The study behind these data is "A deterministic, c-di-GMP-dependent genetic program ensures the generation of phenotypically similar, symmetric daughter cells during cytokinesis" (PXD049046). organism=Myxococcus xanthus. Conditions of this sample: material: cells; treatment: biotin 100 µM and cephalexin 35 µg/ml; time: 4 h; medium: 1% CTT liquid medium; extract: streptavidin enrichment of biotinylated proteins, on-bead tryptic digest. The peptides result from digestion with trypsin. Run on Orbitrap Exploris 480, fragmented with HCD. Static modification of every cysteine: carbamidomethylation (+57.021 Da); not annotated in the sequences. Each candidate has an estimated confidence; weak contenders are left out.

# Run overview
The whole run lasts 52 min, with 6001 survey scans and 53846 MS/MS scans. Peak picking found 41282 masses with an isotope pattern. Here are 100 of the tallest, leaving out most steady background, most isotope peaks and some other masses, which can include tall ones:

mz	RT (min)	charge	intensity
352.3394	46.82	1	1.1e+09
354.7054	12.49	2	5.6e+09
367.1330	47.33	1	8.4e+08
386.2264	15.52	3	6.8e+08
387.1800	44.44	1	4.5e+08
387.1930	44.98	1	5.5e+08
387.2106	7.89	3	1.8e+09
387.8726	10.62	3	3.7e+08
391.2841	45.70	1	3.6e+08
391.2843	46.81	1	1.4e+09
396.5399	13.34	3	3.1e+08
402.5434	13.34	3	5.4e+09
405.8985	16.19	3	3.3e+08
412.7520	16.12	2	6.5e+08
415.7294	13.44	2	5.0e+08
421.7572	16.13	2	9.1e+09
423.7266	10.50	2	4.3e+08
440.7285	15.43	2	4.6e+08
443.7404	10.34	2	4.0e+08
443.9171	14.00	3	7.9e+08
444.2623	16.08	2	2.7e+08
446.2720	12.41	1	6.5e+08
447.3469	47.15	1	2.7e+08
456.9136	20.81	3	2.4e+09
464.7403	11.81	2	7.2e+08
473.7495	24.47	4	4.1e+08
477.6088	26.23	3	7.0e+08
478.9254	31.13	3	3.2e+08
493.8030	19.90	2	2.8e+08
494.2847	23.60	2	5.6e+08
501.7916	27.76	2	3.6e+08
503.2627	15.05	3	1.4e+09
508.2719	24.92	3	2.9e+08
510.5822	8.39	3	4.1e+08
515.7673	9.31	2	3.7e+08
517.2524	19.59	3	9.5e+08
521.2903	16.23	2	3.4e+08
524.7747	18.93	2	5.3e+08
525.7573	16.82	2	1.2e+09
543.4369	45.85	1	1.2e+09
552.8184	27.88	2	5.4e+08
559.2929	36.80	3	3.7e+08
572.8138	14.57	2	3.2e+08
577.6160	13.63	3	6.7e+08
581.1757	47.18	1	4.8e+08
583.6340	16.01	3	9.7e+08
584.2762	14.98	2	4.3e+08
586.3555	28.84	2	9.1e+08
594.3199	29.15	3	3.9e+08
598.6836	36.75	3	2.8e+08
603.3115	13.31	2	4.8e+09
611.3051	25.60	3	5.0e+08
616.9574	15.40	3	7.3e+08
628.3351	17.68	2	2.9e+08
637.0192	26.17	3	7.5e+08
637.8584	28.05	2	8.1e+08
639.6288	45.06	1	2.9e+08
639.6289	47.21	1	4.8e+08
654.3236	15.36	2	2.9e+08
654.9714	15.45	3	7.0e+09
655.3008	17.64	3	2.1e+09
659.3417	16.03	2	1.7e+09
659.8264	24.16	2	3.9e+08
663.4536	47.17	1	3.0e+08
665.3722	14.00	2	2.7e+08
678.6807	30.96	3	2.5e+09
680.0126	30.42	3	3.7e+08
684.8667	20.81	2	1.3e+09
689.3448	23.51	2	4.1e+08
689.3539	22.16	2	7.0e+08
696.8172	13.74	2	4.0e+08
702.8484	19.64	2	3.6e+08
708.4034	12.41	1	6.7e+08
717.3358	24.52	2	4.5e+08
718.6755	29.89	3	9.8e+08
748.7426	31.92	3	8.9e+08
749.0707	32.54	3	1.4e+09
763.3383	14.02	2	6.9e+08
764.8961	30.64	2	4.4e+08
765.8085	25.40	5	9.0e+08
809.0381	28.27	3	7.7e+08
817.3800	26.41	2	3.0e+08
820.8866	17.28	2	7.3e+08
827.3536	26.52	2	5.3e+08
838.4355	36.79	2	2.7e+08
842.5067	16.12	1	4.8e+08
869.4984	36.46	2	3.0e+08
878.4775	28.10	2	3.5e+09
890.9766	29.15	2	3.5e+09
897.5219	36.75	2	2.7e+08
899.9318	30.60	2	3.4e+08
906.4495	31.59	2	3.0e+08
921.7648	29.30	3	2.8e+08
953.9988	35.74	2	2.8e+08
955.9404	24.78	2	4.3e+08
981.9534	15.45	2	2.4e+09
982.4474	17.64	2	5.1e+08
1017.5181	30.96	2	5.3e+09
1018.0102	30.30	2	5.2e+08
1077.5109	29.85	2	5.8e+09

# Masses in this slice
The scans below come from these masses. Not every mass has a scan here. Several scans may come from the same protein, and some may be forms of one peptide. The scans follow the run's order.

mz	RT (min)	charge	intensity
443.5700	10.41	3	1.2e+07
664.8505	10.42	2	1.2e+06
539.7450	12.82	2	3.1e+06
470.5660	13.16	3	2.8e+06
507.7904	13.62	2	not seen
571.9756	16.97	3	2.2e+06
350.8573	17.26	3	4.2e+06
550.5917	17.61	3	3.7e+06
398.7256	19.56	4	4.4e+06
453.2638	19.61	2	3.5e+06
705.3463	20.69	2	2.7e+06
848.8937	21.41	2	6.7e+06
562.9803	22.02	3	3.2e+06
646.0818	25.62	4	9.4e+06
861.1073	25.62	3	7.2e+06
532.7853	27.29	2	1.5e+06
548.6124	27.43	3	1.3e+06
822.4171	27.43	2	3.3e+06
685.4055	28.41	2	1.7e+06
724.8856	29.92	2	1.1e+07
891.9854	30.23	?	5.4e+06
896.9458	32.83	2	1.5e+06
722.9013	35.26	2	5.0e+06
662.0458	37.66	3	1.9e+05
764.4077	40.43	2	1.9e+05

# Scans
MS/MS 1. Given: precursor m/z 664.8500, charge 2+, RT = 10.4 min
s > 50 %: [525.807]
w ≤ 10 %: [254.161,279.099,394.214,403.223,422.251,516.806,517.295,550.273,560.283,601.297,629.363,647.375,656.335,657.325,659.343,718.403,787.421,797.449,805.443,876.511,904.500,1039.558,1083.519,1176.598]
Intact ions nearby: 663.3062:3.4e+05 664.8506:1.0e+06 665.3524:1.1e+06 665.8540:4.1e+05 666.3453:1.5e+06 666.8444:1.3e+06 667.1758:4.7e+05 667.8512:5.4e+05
Marked peaks:
y6 629.36
y8 +PA 797.45
y10++ +PR 525.81
b2 +YD 279.10
b10 1083.52
y10-H2O++ 516.81
y10-NH3++ 517.30
parent-NH3++ 656.34
internal PR 254.16
internal PRPA 422.25
Top hit: YDPRPAPQASVK
Match confidence: fairly high, 90%
Source protein: Uncharacterized protein (BHS09_09940, A0AAE6FXW2)

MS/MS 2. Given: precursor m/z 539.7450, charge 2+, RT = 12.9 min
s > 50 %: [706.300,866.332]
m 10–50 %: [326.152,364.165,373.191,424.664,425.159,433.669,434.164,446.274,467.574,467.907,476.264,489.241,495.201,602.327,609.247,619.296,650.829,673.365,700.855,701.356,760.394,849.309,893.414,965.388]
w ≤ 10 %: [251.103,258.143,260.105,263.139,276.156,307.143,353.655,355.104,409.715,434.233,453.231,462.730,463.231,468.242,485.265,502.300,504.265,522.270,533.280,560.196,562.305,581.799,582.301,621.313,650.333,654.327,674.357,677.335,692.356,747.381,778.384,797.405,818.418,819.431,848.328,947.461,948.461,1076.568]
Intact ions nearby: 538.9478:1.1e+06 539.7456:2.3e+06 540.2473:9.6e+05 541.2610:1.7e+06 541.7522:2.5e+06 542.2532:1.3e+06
Marked peaks:
y2 +CK 307.14
y3 +G 364.17
y4 +M 495.20
y5 +N 609.25
y6 +P 706.30
y6++ 353.66
y7 +C 866.33
y7++ 433.67
b3 +LVC 373.19
y7-NH3 849.31
y7-NH3++ 425.16
internal VC 260.11
internal PNMGC 560.20
Top hit: LVCPNMGCK
Match confidence: high, 99%
Source protein: Uncharacterized protein (BHS09_09940, A0AAE6FXW2)

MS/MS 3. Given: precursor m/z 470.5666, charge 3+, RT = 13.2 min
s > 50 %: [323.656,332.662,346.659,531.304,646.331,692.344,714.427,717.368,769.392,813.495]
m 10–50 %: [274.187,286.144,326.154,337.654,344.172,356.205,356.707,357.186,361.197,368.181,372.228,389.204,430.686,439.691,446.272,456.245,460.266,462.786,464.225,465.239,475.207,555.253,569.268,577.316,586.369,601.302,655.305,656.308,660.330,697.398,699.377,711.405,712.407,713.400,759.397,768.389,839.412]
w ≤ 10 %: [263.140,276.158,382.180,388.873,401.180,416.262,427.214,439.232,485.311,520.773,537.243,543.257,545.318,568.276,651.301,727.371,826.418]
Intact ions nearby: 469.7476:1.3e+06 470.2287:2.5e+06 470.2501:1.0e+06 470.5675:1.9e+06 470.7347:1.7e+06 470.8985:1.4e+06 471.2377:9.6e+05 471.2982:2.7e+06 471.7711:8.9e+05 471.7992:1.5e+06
Marked peaks:
y2 +VR 274.19
y6 660.33
y7 +V 759.40
y11++ 601.30
b6 651.30
b6++ 326.15
Top hit: AHFTGHVEAADVR
Match confidence: fairly high, 85%
Source protein: Uncharacterized protein (HNV28_12055, A0A7Y4MR40)
Probable co-eluting peptide: KVQGILQR, 2+, precursor 471.30. Ions: y3 416.26, y5 586.37, y6 714.43, y7 813.50

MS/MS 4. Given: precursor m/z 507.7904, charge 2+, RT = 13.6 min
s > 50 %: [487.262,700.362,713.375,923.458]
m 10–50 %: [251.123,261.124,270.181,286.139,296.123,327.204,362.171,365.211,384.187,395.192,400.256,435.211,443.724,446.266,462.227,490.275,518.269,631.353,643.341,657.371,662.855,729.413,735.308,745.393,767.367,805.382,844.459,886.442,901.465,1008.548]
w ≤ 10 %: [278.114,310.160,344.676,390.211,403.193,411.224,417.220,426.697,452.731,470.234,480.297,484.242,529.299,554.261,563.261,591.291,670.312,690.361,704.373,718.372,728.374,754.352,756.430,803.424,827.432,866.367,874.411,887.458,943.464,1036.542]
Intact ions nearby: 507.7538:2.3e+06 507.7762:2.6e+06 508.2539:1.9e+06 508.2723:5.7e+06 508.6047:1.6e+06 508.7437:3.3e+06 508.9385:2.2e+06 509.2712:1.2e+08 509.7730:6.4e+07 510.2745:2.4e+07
Marked peaks:
y3 +NQR 417.22
y4 +T 518.27
y5 +L 631.35
y6 +N 745.39
y7 +V 844.46
b3 +AVV 270.18
y4-NH3++ 251.12
y6-NH3 728.37
y7-NH3 827.43
Top hit: AVVNLTNQR
Match confidence: high, 99%
Source protein: Uncharacterized protein (BHS09_09940, A0AAE6FXW2)

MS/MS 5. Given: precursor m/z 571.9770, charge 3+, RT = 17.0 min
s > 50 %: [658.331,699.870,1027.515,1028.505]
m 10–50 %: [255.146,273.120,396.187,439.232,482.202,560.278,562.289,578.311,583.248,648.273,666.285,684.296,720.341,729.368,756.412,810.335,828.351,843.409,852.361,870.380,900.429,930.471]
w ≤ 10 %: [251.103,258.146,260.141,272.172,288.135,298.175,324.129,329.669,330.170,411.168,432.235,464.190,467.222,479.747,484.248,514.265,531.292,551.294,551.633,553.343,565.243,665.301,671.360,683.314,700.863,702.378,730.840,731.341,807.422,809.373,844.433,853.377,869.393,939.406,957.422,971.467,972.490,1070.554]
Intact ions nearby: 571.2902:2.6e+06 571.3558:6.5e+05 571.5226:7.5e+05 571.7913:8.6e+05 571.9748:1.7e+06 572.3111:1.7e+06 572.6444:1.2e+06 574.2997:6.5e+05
Marked peaks:
y4 531.29
y8 930.47
y9 +P 1027.52
y9++ 514.27
y10++ +K 578.31
y12++ +SV 671.36
y13++ +G 699.87
y14++ +L 756.41
b3-H2O 298.18
internal LGS 258.15
Top hit: TTLGSVKPGDQVNLER
Match confidence: fairly high, 90%
Source protein: Riboflavin synthase (ribE, Q1D348)
Probable co-eluting peptide: LGAGNAPEWAR, 2+, precursor 571.29. Ions: y3 432.24, y5 658.33, y6 729.37, y7 843.41, y8 900.43, y9 971.47

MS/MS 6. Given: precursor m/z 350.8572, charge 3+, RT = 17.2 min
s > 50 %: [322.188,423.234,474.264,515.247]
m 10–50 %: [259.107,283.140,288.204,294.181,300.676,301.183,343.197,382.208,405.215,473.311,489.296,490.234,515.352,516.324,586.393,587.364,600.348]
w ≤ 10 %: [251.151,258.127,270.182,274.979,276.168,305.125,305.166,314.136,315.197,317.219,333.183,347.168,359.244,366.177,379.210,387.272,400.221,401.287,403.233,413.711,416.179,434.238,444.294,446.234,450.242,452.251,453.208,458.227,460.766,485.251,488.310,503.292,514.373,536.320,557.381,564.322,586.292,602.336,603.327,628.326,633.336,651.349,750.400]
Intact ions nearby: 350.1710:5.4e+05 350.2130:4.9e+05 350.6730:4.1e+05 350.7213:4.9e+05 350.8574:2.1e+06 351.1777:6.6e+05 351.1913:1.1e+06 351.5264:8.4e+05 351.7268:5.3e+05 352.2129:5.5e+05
Marked peaks:
y2 +FR 322.19
y3 +T 423.23
y4 +I 536.32
y5 +D 651.35
b4 400.22
b5 +D 515.25
b5++ 258.13
b6 +I 628.33
y2-NH3 305.17
y5-H2O 633.34
b3-H2O 283.14
b4-H2O 382.21
internal DKV 343.20
internal DKVD 458.23
Top hit: GDKVDITFR
Match confidence: high, 99%
Source protein: Uncharacterized protein (HNV28_34620, A0A7Y4IR03)

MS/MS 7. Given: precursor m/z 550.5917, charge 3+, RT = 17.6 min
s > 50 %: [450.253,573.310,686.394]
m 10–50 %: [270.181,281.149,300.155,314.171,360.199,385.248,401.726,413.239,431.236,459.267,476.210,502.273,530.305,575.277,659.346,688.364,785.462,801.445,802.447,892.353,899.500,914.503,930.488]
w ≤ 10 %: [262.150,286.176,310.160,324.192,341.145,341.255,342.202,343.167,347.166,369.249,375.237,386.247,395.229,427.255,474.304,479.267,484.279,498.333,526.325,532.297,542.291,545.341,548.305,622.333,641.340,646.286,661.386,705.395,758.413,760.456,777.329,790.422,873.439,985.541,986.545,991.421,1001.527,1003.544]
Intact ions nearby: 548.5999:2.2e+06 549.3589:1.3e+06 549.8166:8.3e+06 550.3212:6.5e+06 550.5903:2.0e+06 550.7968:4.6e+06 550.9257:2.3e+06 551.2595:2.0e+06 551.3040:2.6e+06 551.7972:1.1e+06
Marked peaks:
y3 +NAR 360.20
y4 +V 459.27
y5 +A 530.31
y6 +E 659.35
y7 +V 758.41
y8 +D 873.44
b6 646.29
b7 +M 777.33
b8 +D 892.35
b9 +V 991.42
y6-H2O 641.34
Top hit: KGEMEAMDVEAVNAR
Match confidence: fairly high, 90%
Source protein: Type IV pilus assembly protein PilC (pilC, Q1D0A0)

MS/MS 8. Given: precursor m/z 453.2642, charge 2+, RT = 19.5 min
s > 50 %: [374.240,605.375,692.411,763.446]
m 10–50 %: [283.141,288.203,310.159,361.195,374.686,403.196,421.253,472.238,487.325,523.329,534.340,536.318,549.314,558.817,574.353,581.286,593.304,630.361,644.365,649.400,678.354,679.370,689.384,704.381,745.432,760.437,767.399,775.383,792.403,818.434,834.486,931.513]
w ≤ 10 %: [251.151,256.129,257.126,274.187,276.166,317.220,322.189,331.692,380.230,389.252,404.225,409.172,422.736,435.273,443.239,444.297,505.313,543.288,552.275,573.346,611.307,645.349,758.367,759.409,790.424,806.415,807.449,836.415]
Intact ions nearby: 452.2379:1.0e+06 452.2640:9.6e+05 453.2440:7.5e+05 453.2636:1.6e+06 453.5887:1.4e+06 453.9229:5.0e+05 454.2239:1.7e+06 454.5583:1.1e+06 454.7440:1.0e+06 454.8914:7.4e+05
Marked peaks:
y2 +VR 274.19
y3 +F 421.25
y4 +L 534.34
y5 +A 605.38
y6 +S 692.41
y7 +A 763.45
y8 +A 834.49
y3-NH3 404.23
y7-H2O 745.43
b4-H2O 283.14
Top hit: AAASALFVR
Match confidence: high, 99%
Source protein: Uncharacterized protein (BHS09_09940, A0AAE6FXW2)

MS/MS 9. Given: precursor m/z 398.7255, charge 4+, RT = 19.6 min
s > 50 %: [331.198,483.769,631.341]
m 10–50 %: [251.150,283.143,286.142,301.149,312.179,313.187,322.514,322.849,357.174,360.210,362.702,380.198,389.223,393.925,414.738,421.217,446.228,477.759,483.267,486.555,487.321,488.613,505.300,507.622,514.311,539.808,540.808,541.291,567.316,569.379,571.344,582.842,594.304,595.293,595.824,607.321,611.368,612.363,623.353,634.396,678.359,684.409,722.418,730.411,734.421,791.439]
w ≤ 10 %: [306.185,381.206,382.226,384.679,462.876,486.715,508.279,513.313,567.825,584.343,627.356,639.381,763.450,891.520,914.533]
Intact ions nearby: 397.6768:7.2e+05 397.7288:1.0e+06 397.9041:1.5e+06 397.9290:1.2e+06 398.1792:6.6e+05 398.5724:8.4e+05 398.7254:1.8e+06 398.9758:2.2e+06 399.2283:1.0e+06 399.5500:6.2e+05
Marked peaks:
y3 +PSK 331.20
y4 +D 446.23
y6 +GK 631.34
y7 +V 730.41
y9 +AL 914.53
y10++ +I 514.31
y11++ +H 582.84
y12++ +L 639.38
y14+++ +GE 488.61
y15+++ +G 507.62
b6++ 283.14
b7 +I 678.36
y3-H2O 313.19
y10-H2O++ 505.30
internal GKD 301.15
Top hit: AGGELHIALVGKDPSK
Match confidence: high, 99%
Source protein: Electron transfer flavoprotein subunit alpha (BHS09_29605, A0A4Y6ANW4)

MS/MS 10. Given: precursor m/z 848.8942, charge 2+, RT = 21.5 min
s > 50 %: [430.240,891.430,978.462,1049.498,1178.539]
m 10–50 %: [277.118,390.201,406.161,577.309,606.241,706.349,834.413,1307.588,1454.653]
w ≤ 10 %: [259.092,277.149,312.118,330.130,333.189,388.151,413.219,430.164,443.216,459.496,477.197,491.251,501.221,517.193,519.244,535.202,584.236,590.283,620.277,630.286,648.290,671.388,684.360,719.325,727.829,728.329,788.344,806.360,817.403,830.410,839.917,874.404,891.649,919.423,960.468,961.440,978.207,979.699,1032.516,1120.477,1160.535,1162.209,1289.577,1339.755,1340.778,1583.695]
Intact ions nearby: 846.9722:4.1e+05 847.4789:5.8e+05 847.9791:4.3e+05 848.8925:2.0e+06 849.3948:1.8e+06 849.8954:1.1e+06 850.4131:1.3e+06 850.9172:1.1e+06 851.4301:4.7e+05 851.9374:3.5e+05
Marked peaks:
y3 +SAR 333.19
y4 +P 430.24
y5 +F 577.31
y6 +E 706.35
y7 +Q 834.41
y8 +G 891.43
y9 +S 978.46
y10 +A 1049.50
y11 +E 1178.54
y12 +E 1307.59
y13 +F 1454.65
y13++ 727.83
y14 +E 1583.70
b3 +IEF 390.20
b4 +E 519.24
b5 +E 648.29
b6 +A 719.33
b7 +S 806.36
b10 +GQE 1120.48
y8-NH3 874.40
y9-NH3 961.44
y11-H2O 1160.54
y12-H2O 1289.58
b7-H2O 788.34
a4 491.25
internal EE 259.09
internal EF 277.12
internal EEA-H2O 312.12
internal EEA 330.13
internal EFE-H2O 388.15
internal EFE 406.16
internal FEEA 477.20
internal EFEE 535.20
y13++ 13C 728.33
Top hit: IEFEEASGQEFPSAR
Match confidence: high, 99%
Source protein: Uncharacterized protein (BHS09_09940, A0AAE6FXW2)

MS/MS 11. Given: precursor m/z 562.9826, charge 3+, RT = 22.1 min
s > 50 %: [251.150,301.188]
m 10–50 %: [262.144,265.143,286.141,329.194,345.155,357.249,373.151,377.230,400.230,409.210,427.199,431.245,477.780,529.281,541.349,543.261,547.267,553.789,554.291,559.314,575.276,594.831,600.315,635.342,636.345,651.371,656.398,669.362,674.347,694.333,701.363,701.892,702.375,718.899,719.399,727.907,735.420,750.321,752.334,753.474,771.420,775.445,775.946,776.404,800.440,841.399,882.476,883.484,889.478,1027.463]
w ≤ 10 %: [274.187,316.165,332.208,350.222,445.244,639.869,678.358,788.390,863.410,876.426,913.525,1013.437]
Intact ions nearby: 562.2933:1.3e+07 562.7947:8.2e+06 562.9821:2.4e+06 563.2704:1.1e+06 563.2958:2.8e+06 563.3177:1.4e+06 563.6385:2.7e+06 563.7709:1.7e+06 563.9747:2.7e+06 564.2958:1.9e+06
Marked peaks:
y2 +DK 262.14
y3 +F 409.21
y6 +PPV 702.38
y12++ 669.36
y13++ +V 718.90
y14++ +L 775.45
b2 +HL 251.15
b3 +V 350.22
b6 +TSP 635.34
b12++ 639.87
b3-H2O 332.21
y13++ 13C 719.40
y14++ 13C 775.95
Top hit: HLVTSPPRPPPVFDK
Match confidence: high, 99%
Source protein: Uncharacterized protein (BHS09_09940, A0AAE6FXW2)

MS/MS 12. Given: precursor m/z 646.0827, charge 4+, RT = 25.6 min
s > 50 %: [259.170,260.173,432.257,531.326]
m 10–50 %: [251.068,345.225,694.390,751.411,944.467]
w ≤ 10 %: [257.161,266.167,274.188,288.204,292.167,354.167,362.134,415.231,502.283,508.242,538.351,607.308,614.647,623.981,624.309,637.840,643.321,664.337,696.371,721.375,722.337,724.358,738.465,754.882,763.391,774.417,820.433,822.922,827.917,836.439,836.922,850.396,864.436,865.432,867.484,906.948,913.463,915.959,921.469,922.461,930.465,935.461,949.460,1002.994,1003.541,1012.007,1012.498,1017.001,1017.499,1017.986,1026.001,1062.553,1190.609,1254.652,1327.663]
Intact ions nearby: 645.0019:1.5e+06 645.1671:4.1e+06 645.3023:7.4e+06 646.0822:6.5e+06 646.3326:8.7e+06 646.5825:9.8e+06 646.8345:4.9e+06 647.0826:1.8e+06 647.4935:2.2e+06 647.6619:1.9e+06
Marked peaks:
y2 +VR 274.19
y3 +A 345.23
y4 +S 432.26
y5 +V 531.33
y5++ 266.17
y6 +Y 694.39
y7 +G 751.41
y12 1254.65
b4 508.24
b5 +V 607.31
b6 +D 722.34
b7 +Q 850.40
b8 +V 949.46
b9 +I 1062.55
b10 +Q 1190.61
b11 +H 1327.66
b11++ 664.34
b13++ +PT 763.39
b14++ +F 836.92
b15++ +G 865.43
b16++ +T 915.96
b17++ +G 944.47
b18++ +Y 1026.00
y2-NH3 257.16
y4-NH3 415.23
b3-H2O 362.13
b14-H2O++ 827.92
b16-H2O++ 906.95
b17-H2O++ 935.46
b18-H2O++ 1017.00
a8 921.47
internal YK 292.17
b18-H2O++ 13C 1017.50
Top hit: DTYKVDQVIQHPTFGTGYVSAVR
Match confidence: high, 99%
Source protein: Uncharacterized protein (HNV28_34620, A0A7Y4IR03)

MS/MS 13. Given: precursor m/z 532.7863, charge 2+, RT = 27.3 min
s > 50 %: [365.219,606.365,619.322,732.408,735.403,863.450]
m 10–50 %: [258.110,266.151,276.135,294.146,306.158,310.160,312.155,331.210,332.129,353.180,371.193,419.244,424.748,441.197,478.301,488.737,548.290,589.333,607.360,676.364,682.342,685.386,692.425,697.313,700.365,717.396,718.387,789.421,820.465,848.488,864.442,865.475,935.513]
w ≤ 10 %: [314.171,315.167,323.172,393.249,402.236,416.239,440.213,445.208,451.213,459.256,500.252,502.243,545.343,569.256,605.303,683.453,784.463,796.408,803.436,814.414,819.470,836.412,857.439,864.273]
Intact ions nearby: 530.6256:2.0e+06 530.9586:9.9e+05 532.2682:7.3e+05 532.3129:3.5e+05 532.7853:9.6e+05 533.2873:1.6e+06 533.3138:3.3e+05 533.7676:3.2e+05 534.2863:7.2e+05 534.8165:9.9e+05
Marked peaks:
y3 +FAK 365.22
y4 +L 478.30
y5 +Q 606.37
y6 +E 735.40
y7 +L 848.49
y7++ 424.75
y8 +S 935.51
y5-NH3 589.33
y6-H2O 717.40
y6-NH3 718.39
y7-NH3++ 416.24
y8-H2O++ 459.26
b3-H2O 312.16
b4-H2O 441.20
b5-H2O 569.26
b6-H2O 682.34
internal EQ 258.11
internal LEQ-H2O 353.18
internal LEQ 371.19
Top hit: ESLEQLFAK
Match confidence: high, 99%
Source protein: Translation initiation factor IF-2 (infB, Q1DAM6)

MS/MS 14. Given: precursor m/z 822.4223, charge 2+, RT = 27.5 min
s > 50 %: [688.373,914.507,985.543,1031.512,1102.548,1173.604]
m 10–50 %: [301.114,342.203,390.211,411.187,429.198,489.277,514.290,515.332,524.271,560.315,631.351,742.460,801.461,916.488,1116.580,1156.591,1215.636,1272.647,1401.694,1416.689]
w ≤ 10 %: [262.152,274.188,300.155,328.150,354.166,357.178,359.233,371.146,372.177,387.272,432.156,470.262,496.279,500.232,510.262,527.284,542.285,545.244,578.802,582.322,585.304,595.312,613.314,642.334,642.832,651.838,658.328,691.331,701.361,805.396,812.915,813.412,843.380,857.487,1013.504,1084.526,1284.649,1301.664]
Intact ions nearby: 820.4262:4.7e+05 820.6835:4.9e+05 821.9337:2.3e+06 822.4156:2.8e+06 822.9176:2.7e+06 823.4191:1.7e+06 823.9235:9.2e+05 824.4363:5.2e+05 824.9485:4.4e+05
Marked peaks:
y2 +SR 262.15
y4 +GA 390.21
y5 +V 489.28
y6 +A 560.32
y7 +A 631.35
y8 +G 688.37
y9 +L 801.46
y10 +D 916.49
y11 +D 1031.51
y12 +A 1102.55
y13 +L 1215.64
y14 +G 1272.65
y15 +E 1401.69
y15++ 701.36
b3 +EIE 372.18
b4 +G 429.20
b5 +L 542.29
b6 +A 613.31
b8 +DD 843.38
b11 +LGA 1084.53
y11-H2O 1013.50
b3-H2O 354.17
b4-H2O 411.19
b5-H2O 524.27
b6-H2O 595.31
a5 514.29
parent-H2O++ 813.41
internal IEG 300.16
internal GLAD 357.18
Top hit: EIEGLADDLGAAVGASR
Match confidence: fairly high, 90%
Source protein: Electron transfer flavoprotein subunit alpha (BHS09_29605, A0A4Y6ANW4)
Probable co-eluting peptide: LLDQGMAGDNIGALVR, 2+, precursor 821.93. Ions: y2 274.19, b3 342.20, y3 387.27, b4 470.26, y5 515.33, b5 527.28, b6 658.33, y7 742.46, y8 857.49, y9 914.51, y10 985.54, y11 1116.58, y12 1173.60, y13 1301.66, y14 1416.69

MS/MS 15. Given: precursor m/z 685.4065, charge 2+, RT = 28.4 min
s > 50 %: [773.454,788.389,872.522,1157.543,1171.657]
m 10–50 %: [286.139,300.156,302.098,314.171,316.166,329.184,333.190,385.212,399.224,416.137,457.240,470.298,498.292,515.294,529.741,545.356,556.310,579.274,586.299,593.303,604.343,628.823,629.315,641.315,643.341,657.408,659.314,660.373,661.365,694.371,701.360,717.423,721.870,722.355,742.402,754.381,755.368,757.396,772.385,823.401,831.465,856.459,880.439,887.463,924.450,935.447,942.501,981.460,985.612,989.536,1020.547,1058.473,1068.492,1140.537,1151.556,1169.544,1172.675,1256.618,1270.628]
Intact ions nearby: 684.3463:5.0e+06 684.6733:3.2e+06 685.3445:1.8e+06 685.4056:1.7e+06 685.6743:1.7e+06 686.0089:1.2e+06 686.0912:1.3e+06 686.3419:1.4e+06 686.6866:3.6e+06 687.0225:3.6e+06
Marked peaks:
y6 660.37
y7 +I 773.45
y8 +V 872.52
y9 +L 985.61
y11 +DA 1171.66
b3 +VVD 314.17
b4 +A 385.21
b5 +L 498.29
y6-NH3 643.34
a5 470.30
internal VDA 286.14
internal DAL 300.16
internal VDAL 399.22
Top hit: VVDALVIDTVAVR
Match confidence: high, 99%
Source protein: NADH-quinone oxidoreductase subunit L (BHS09_05555, A0AAE6FX03)

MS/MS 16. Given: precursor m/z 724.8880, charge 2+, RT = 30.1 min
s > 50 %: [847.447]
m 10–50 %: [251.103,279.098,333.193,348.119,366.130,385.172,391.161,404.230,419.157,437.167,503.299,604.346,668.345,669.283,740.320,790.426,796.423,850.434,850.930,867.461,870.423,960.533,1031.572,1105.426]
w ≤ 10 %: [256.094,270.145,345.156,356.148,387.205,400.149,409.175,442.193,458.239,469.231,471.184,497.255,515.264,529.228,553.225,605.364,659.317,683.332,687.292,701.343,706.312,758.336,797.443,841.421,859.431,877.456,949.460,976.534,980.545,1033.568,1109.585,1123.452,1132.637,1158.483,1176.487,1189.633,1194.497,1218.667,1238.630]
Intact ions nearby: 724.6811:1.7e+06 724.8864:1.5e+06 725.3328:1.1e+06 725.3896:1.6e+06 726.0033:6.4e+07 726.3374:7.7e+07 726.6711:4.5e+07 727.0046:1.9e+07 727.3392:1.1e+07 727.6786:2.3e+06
Marked peaks:
y6 796.42
y7 +A 867.46
y8 +L 980.55
y9 +E 1109.59
y10 +E 1238.63
y11++ +P 668.35
b4 469.23
y7-NH3 850.43
Top hit: LPEELAPYFIEK
Match confidence: fairly high, 90%
Source protein: Riboflavin synthase (ribE, Q1D348)

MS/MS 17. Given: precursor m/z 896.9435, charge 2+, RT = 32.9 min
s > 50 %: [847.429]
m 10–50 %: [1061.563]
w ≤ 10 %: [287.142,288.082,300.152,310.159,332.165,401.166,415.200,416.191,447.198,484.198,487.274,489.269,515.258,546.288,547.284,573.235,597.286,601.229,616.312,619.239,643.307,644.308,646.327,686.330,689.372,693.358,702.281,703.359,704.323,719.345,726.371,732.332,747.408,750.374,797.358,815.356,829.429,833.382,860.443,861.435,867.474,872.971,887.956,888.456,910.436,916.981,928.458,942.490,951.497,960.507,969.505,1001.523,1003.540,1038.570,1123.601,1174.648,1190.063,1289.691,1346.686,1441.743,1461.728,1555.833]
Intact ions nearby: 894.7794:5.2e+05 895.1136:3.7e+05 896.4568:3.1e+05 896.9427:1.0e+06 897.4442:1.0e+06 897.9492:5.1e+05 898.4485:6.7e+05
Marked peaks:
y5 489.27
y6 +G 546.29
y7 +F 693.36
y8 +G 750.37
y9 +P 847.43
y10 +I 960.51
y11 +T 1061.56
y12 +I 1174.65
y13 +D 1289.69
y14 +G 1346.69
y15 +D 1461.73
b3 +SML 332.17
b4 +D 447.20
b6 +GD 619.24
b7 +I 732.33
b8 +T 833.38
y9-H2O 829.43
y10-H2O 942.49
b6-H2O 601.23
b8-H2O 815.36
b9-H2O 928.46
internal DGD 288.08
internal LDGD 401.17
internal PGFGG 416.19
Top hit: SMLDGDITIPGFGGVEGK
Match confidence: high, 99%
Source protein: Type IV pilus assembly protein PilC (pilC, Q1D0A0)

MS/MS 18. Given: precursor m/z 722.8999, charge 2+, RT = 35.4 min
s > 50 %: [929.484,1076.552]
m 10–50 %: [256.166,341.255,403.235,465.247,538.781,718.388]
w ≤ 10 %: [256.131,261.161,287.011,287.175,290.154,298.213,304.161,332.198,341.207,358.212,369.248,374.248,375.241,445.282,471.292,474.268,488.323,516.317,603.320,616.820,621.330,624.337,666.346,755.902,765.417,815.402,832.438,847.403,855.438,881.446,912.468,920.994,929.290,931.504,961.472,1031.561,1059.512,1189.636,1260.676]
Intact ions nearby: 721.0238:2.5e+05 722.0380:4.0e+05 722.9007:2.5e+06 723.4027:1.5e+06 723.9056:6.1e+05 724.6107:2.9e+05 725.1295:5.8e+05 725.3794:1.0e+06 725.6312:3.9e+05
Marked peaks:
y2 +ER 304.16
y4 +GI 474.27
y5 +F 621.33
y6 +P 718.39
y7 +N 832.44
y8 +P 929.48
y8++ 465.25
y9 +F 1076.55
y9++ 538.78
y10 +I 1189.64
y11 +A 1260.68
b3 +LAA 256.17
b4 +I 369.25
b5 +F 516.32
y5-H2O 603.32
y7-NH3 815.40
y8-NH3 912.47
a4 341.26
a5 488.32
internal IF 261.16
internal AIF 332.20
internal IFP 358.21
internal AAIF 403.24
Top hit: LAAIFPNPFGIER
Match confidence: high, 99%
Source protein: NADH-quinone oxidoreductase subunit L (BHS09_05555, A0AAE6FX03)

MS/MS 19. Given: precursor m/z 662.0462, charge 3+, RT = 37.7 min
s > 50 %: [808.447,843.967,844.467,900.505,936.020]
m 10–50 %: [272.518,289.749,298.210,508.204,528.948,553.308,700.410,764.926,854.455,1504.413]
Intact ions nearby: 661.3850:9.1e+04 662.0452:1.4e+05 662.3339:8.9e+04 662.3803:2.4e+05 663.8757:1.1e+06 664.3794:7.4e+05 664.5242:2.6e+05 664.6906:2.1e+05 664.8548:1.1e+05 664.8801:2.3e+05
Marked peaks:
y12++ 700.41
y13++ +E 764.93
y14++ +S 808.45
y15++ +A 843.97
y16++ +L 900.51
y17++ +A 936.02
b3 +LAL 298.21
y15++ 13C 844.47
Top hit: LALASEEARPALLVDFLR
Match confidence: fairly high, 90%
Source protein: Peptide synthetase (BHS09_22440, A0AAE6KTM0)

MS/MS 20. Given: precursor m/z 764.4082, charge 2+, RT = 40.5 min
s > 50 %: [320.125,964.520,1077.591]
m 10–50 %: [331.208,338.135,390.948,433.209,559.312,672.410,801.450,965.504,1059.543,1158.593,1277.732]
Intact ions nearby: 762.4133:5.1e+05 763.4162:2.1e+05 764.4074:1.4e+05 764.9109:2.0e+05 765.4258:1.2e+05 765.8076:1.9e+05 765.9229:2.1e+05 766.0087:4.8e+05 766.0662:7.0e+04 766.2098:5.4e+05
Marked peaks:
y3 +GVR 331.21
y5 +ID 559.31
y6 +L 672.41
y7 +E 801.45
y8 +Y 964.52
y9 +I 1077.59
y11 +SI 1277.73
b3 +SYS 338.14
b3-H2O 320.13
b4-H2O 433.21
Top hit: SYSIIYELIDGVR
Match confidence: high, 99%
Source protein: Translation initiation factor IF-2 (infB, Q1DAM6)

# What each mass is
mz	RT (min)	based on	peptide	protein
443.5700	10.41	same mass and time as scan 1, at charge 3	YDPRPAPQASVK	Uncharacterized protein (A0AAE6FXW2)
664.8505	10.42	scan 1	YDPRPAPQASVK	Uncharacterized protein (A0AAE6FXW2)
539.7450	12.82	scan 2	LVCPNMGCK	Uncharacterized protein (A0AAE6FXW2)
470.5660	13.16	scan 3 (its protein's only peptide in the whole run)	AHFTGHVEAADVR	Uncharacterized protein (A0A7Y4MR40) (rests on one peptide)
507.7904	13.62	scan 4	AVVNLTNQR	Uncharacterized protein (A0AAE6FXW2)
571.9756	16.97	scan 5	TTLGSVKPGDQVNLER	ribE
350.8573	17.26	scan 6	GDKVDITFR	Uncharacterized protein (A0A7Y4IR03)
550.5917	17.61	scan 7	KGEMEAMDVEAVNAR	pilC
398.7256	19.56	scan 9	AGGELHIALVGKDPSK	Electron transfer flavoprotein subunit alpha (A0A4Y6ANW4)
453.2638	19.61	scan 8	AAASALFVR	Uncharacterized protein (A0AAE6FXW2)
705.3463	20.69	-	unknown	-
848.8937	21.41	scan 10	IEFEEASGQEFPSAR	Uncharacterized protein (A0AAE6FXW2)
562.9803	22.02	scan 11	HLVTSPPRPPPVFDK	Uncharacterized protein (A0AAE6FXW2)
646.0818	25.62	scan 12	DTYKVDQVIQHPTFGTGYVSAVR	Uncharacterized protein (A0A7Y4IR03)
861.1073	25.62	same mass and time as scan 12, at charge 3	DTYKVDQVIQHPTFGTGYVSAVR	Uncharacterized protein (A0A7Y4IR03)
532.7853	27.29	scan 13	ESLEQLFAK	infB
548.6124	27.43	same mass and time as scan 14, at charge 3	EIEGLADDLGAAVGASR	Electron transfer flavoprotein subunit alpha (A0A4Y6ANW4)
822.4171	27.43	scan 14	EIEGLADDLGAAVGASR	Electron transfer flavoprotein subunit alpha (A0A4Y6ANW4)
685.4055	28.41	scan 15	VVDALVIDTVAVR	NADH-quinone oxidoreductase subunit L (A0AAE6FX03)
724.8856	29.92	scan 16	LPEELAPYFIEK	ribE
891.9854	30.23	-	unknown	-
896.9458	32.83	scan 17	SMLDGDITIPGFGGVEGK	pilC
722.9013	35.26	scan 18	LAAIFPNPFGIER	NADH-quinone oxidoreductase subunit L (A0AAE6FX03)
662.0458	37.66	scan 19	LALASEEARPALLVDFLR	Peptide synthetase (A0AAE6KTM0)
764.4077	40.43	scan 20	SYSIIYELIDGVR	infB

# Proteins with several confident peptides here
- Scans 1, 2, 4, 8, 10 and 11: 6 peptides of Uncharacterized protein (BHS09_09940, A0AAE6FXW2). These scans cover residues 35-43, 132-146, 153-173, 234-248 and 264-272 of its 358 residues.
- Scans 5 and 16: 2 peptides of Riboflavin synthase (ribE, Q1D348). These scans cover residues 69-84 and 123-134 of its 220 residues.
- Scans 6 and 12: 2 peptides of Uncharacterized protein (HNV28_34620, A0A7Y4IR03). These scans cover residues 150-181 of its 238 residues.
- Scans 7 and 17: 2 peptides of Type IV pilus assembly protein PilC (pilC, Q1D0A0). These scans cover residues 32-46 and 61-78 of its 417 residues.
- Scans 9 and 14: 2 peptides of Electron transfer flavoprotein subunit alpha (BHS09_29605, A0A4Y6ANW4). These scans cover residues 34-49 and 220-236 of its 321 residues.
- Scans 13 and 20: 2 peptides of Translation initiation factor IF-2 (infB, Q1DAM6). These scans cover residues 853-861 and 949-961 of its 1072 residues.
- Scans 15 and 18: 2 peptides of NADH-quinone oxidoreductase subunit L (BHS09_05555, A0AAE6FX03). These scans cover residues 79-91 and 685-697 of its 742 residues.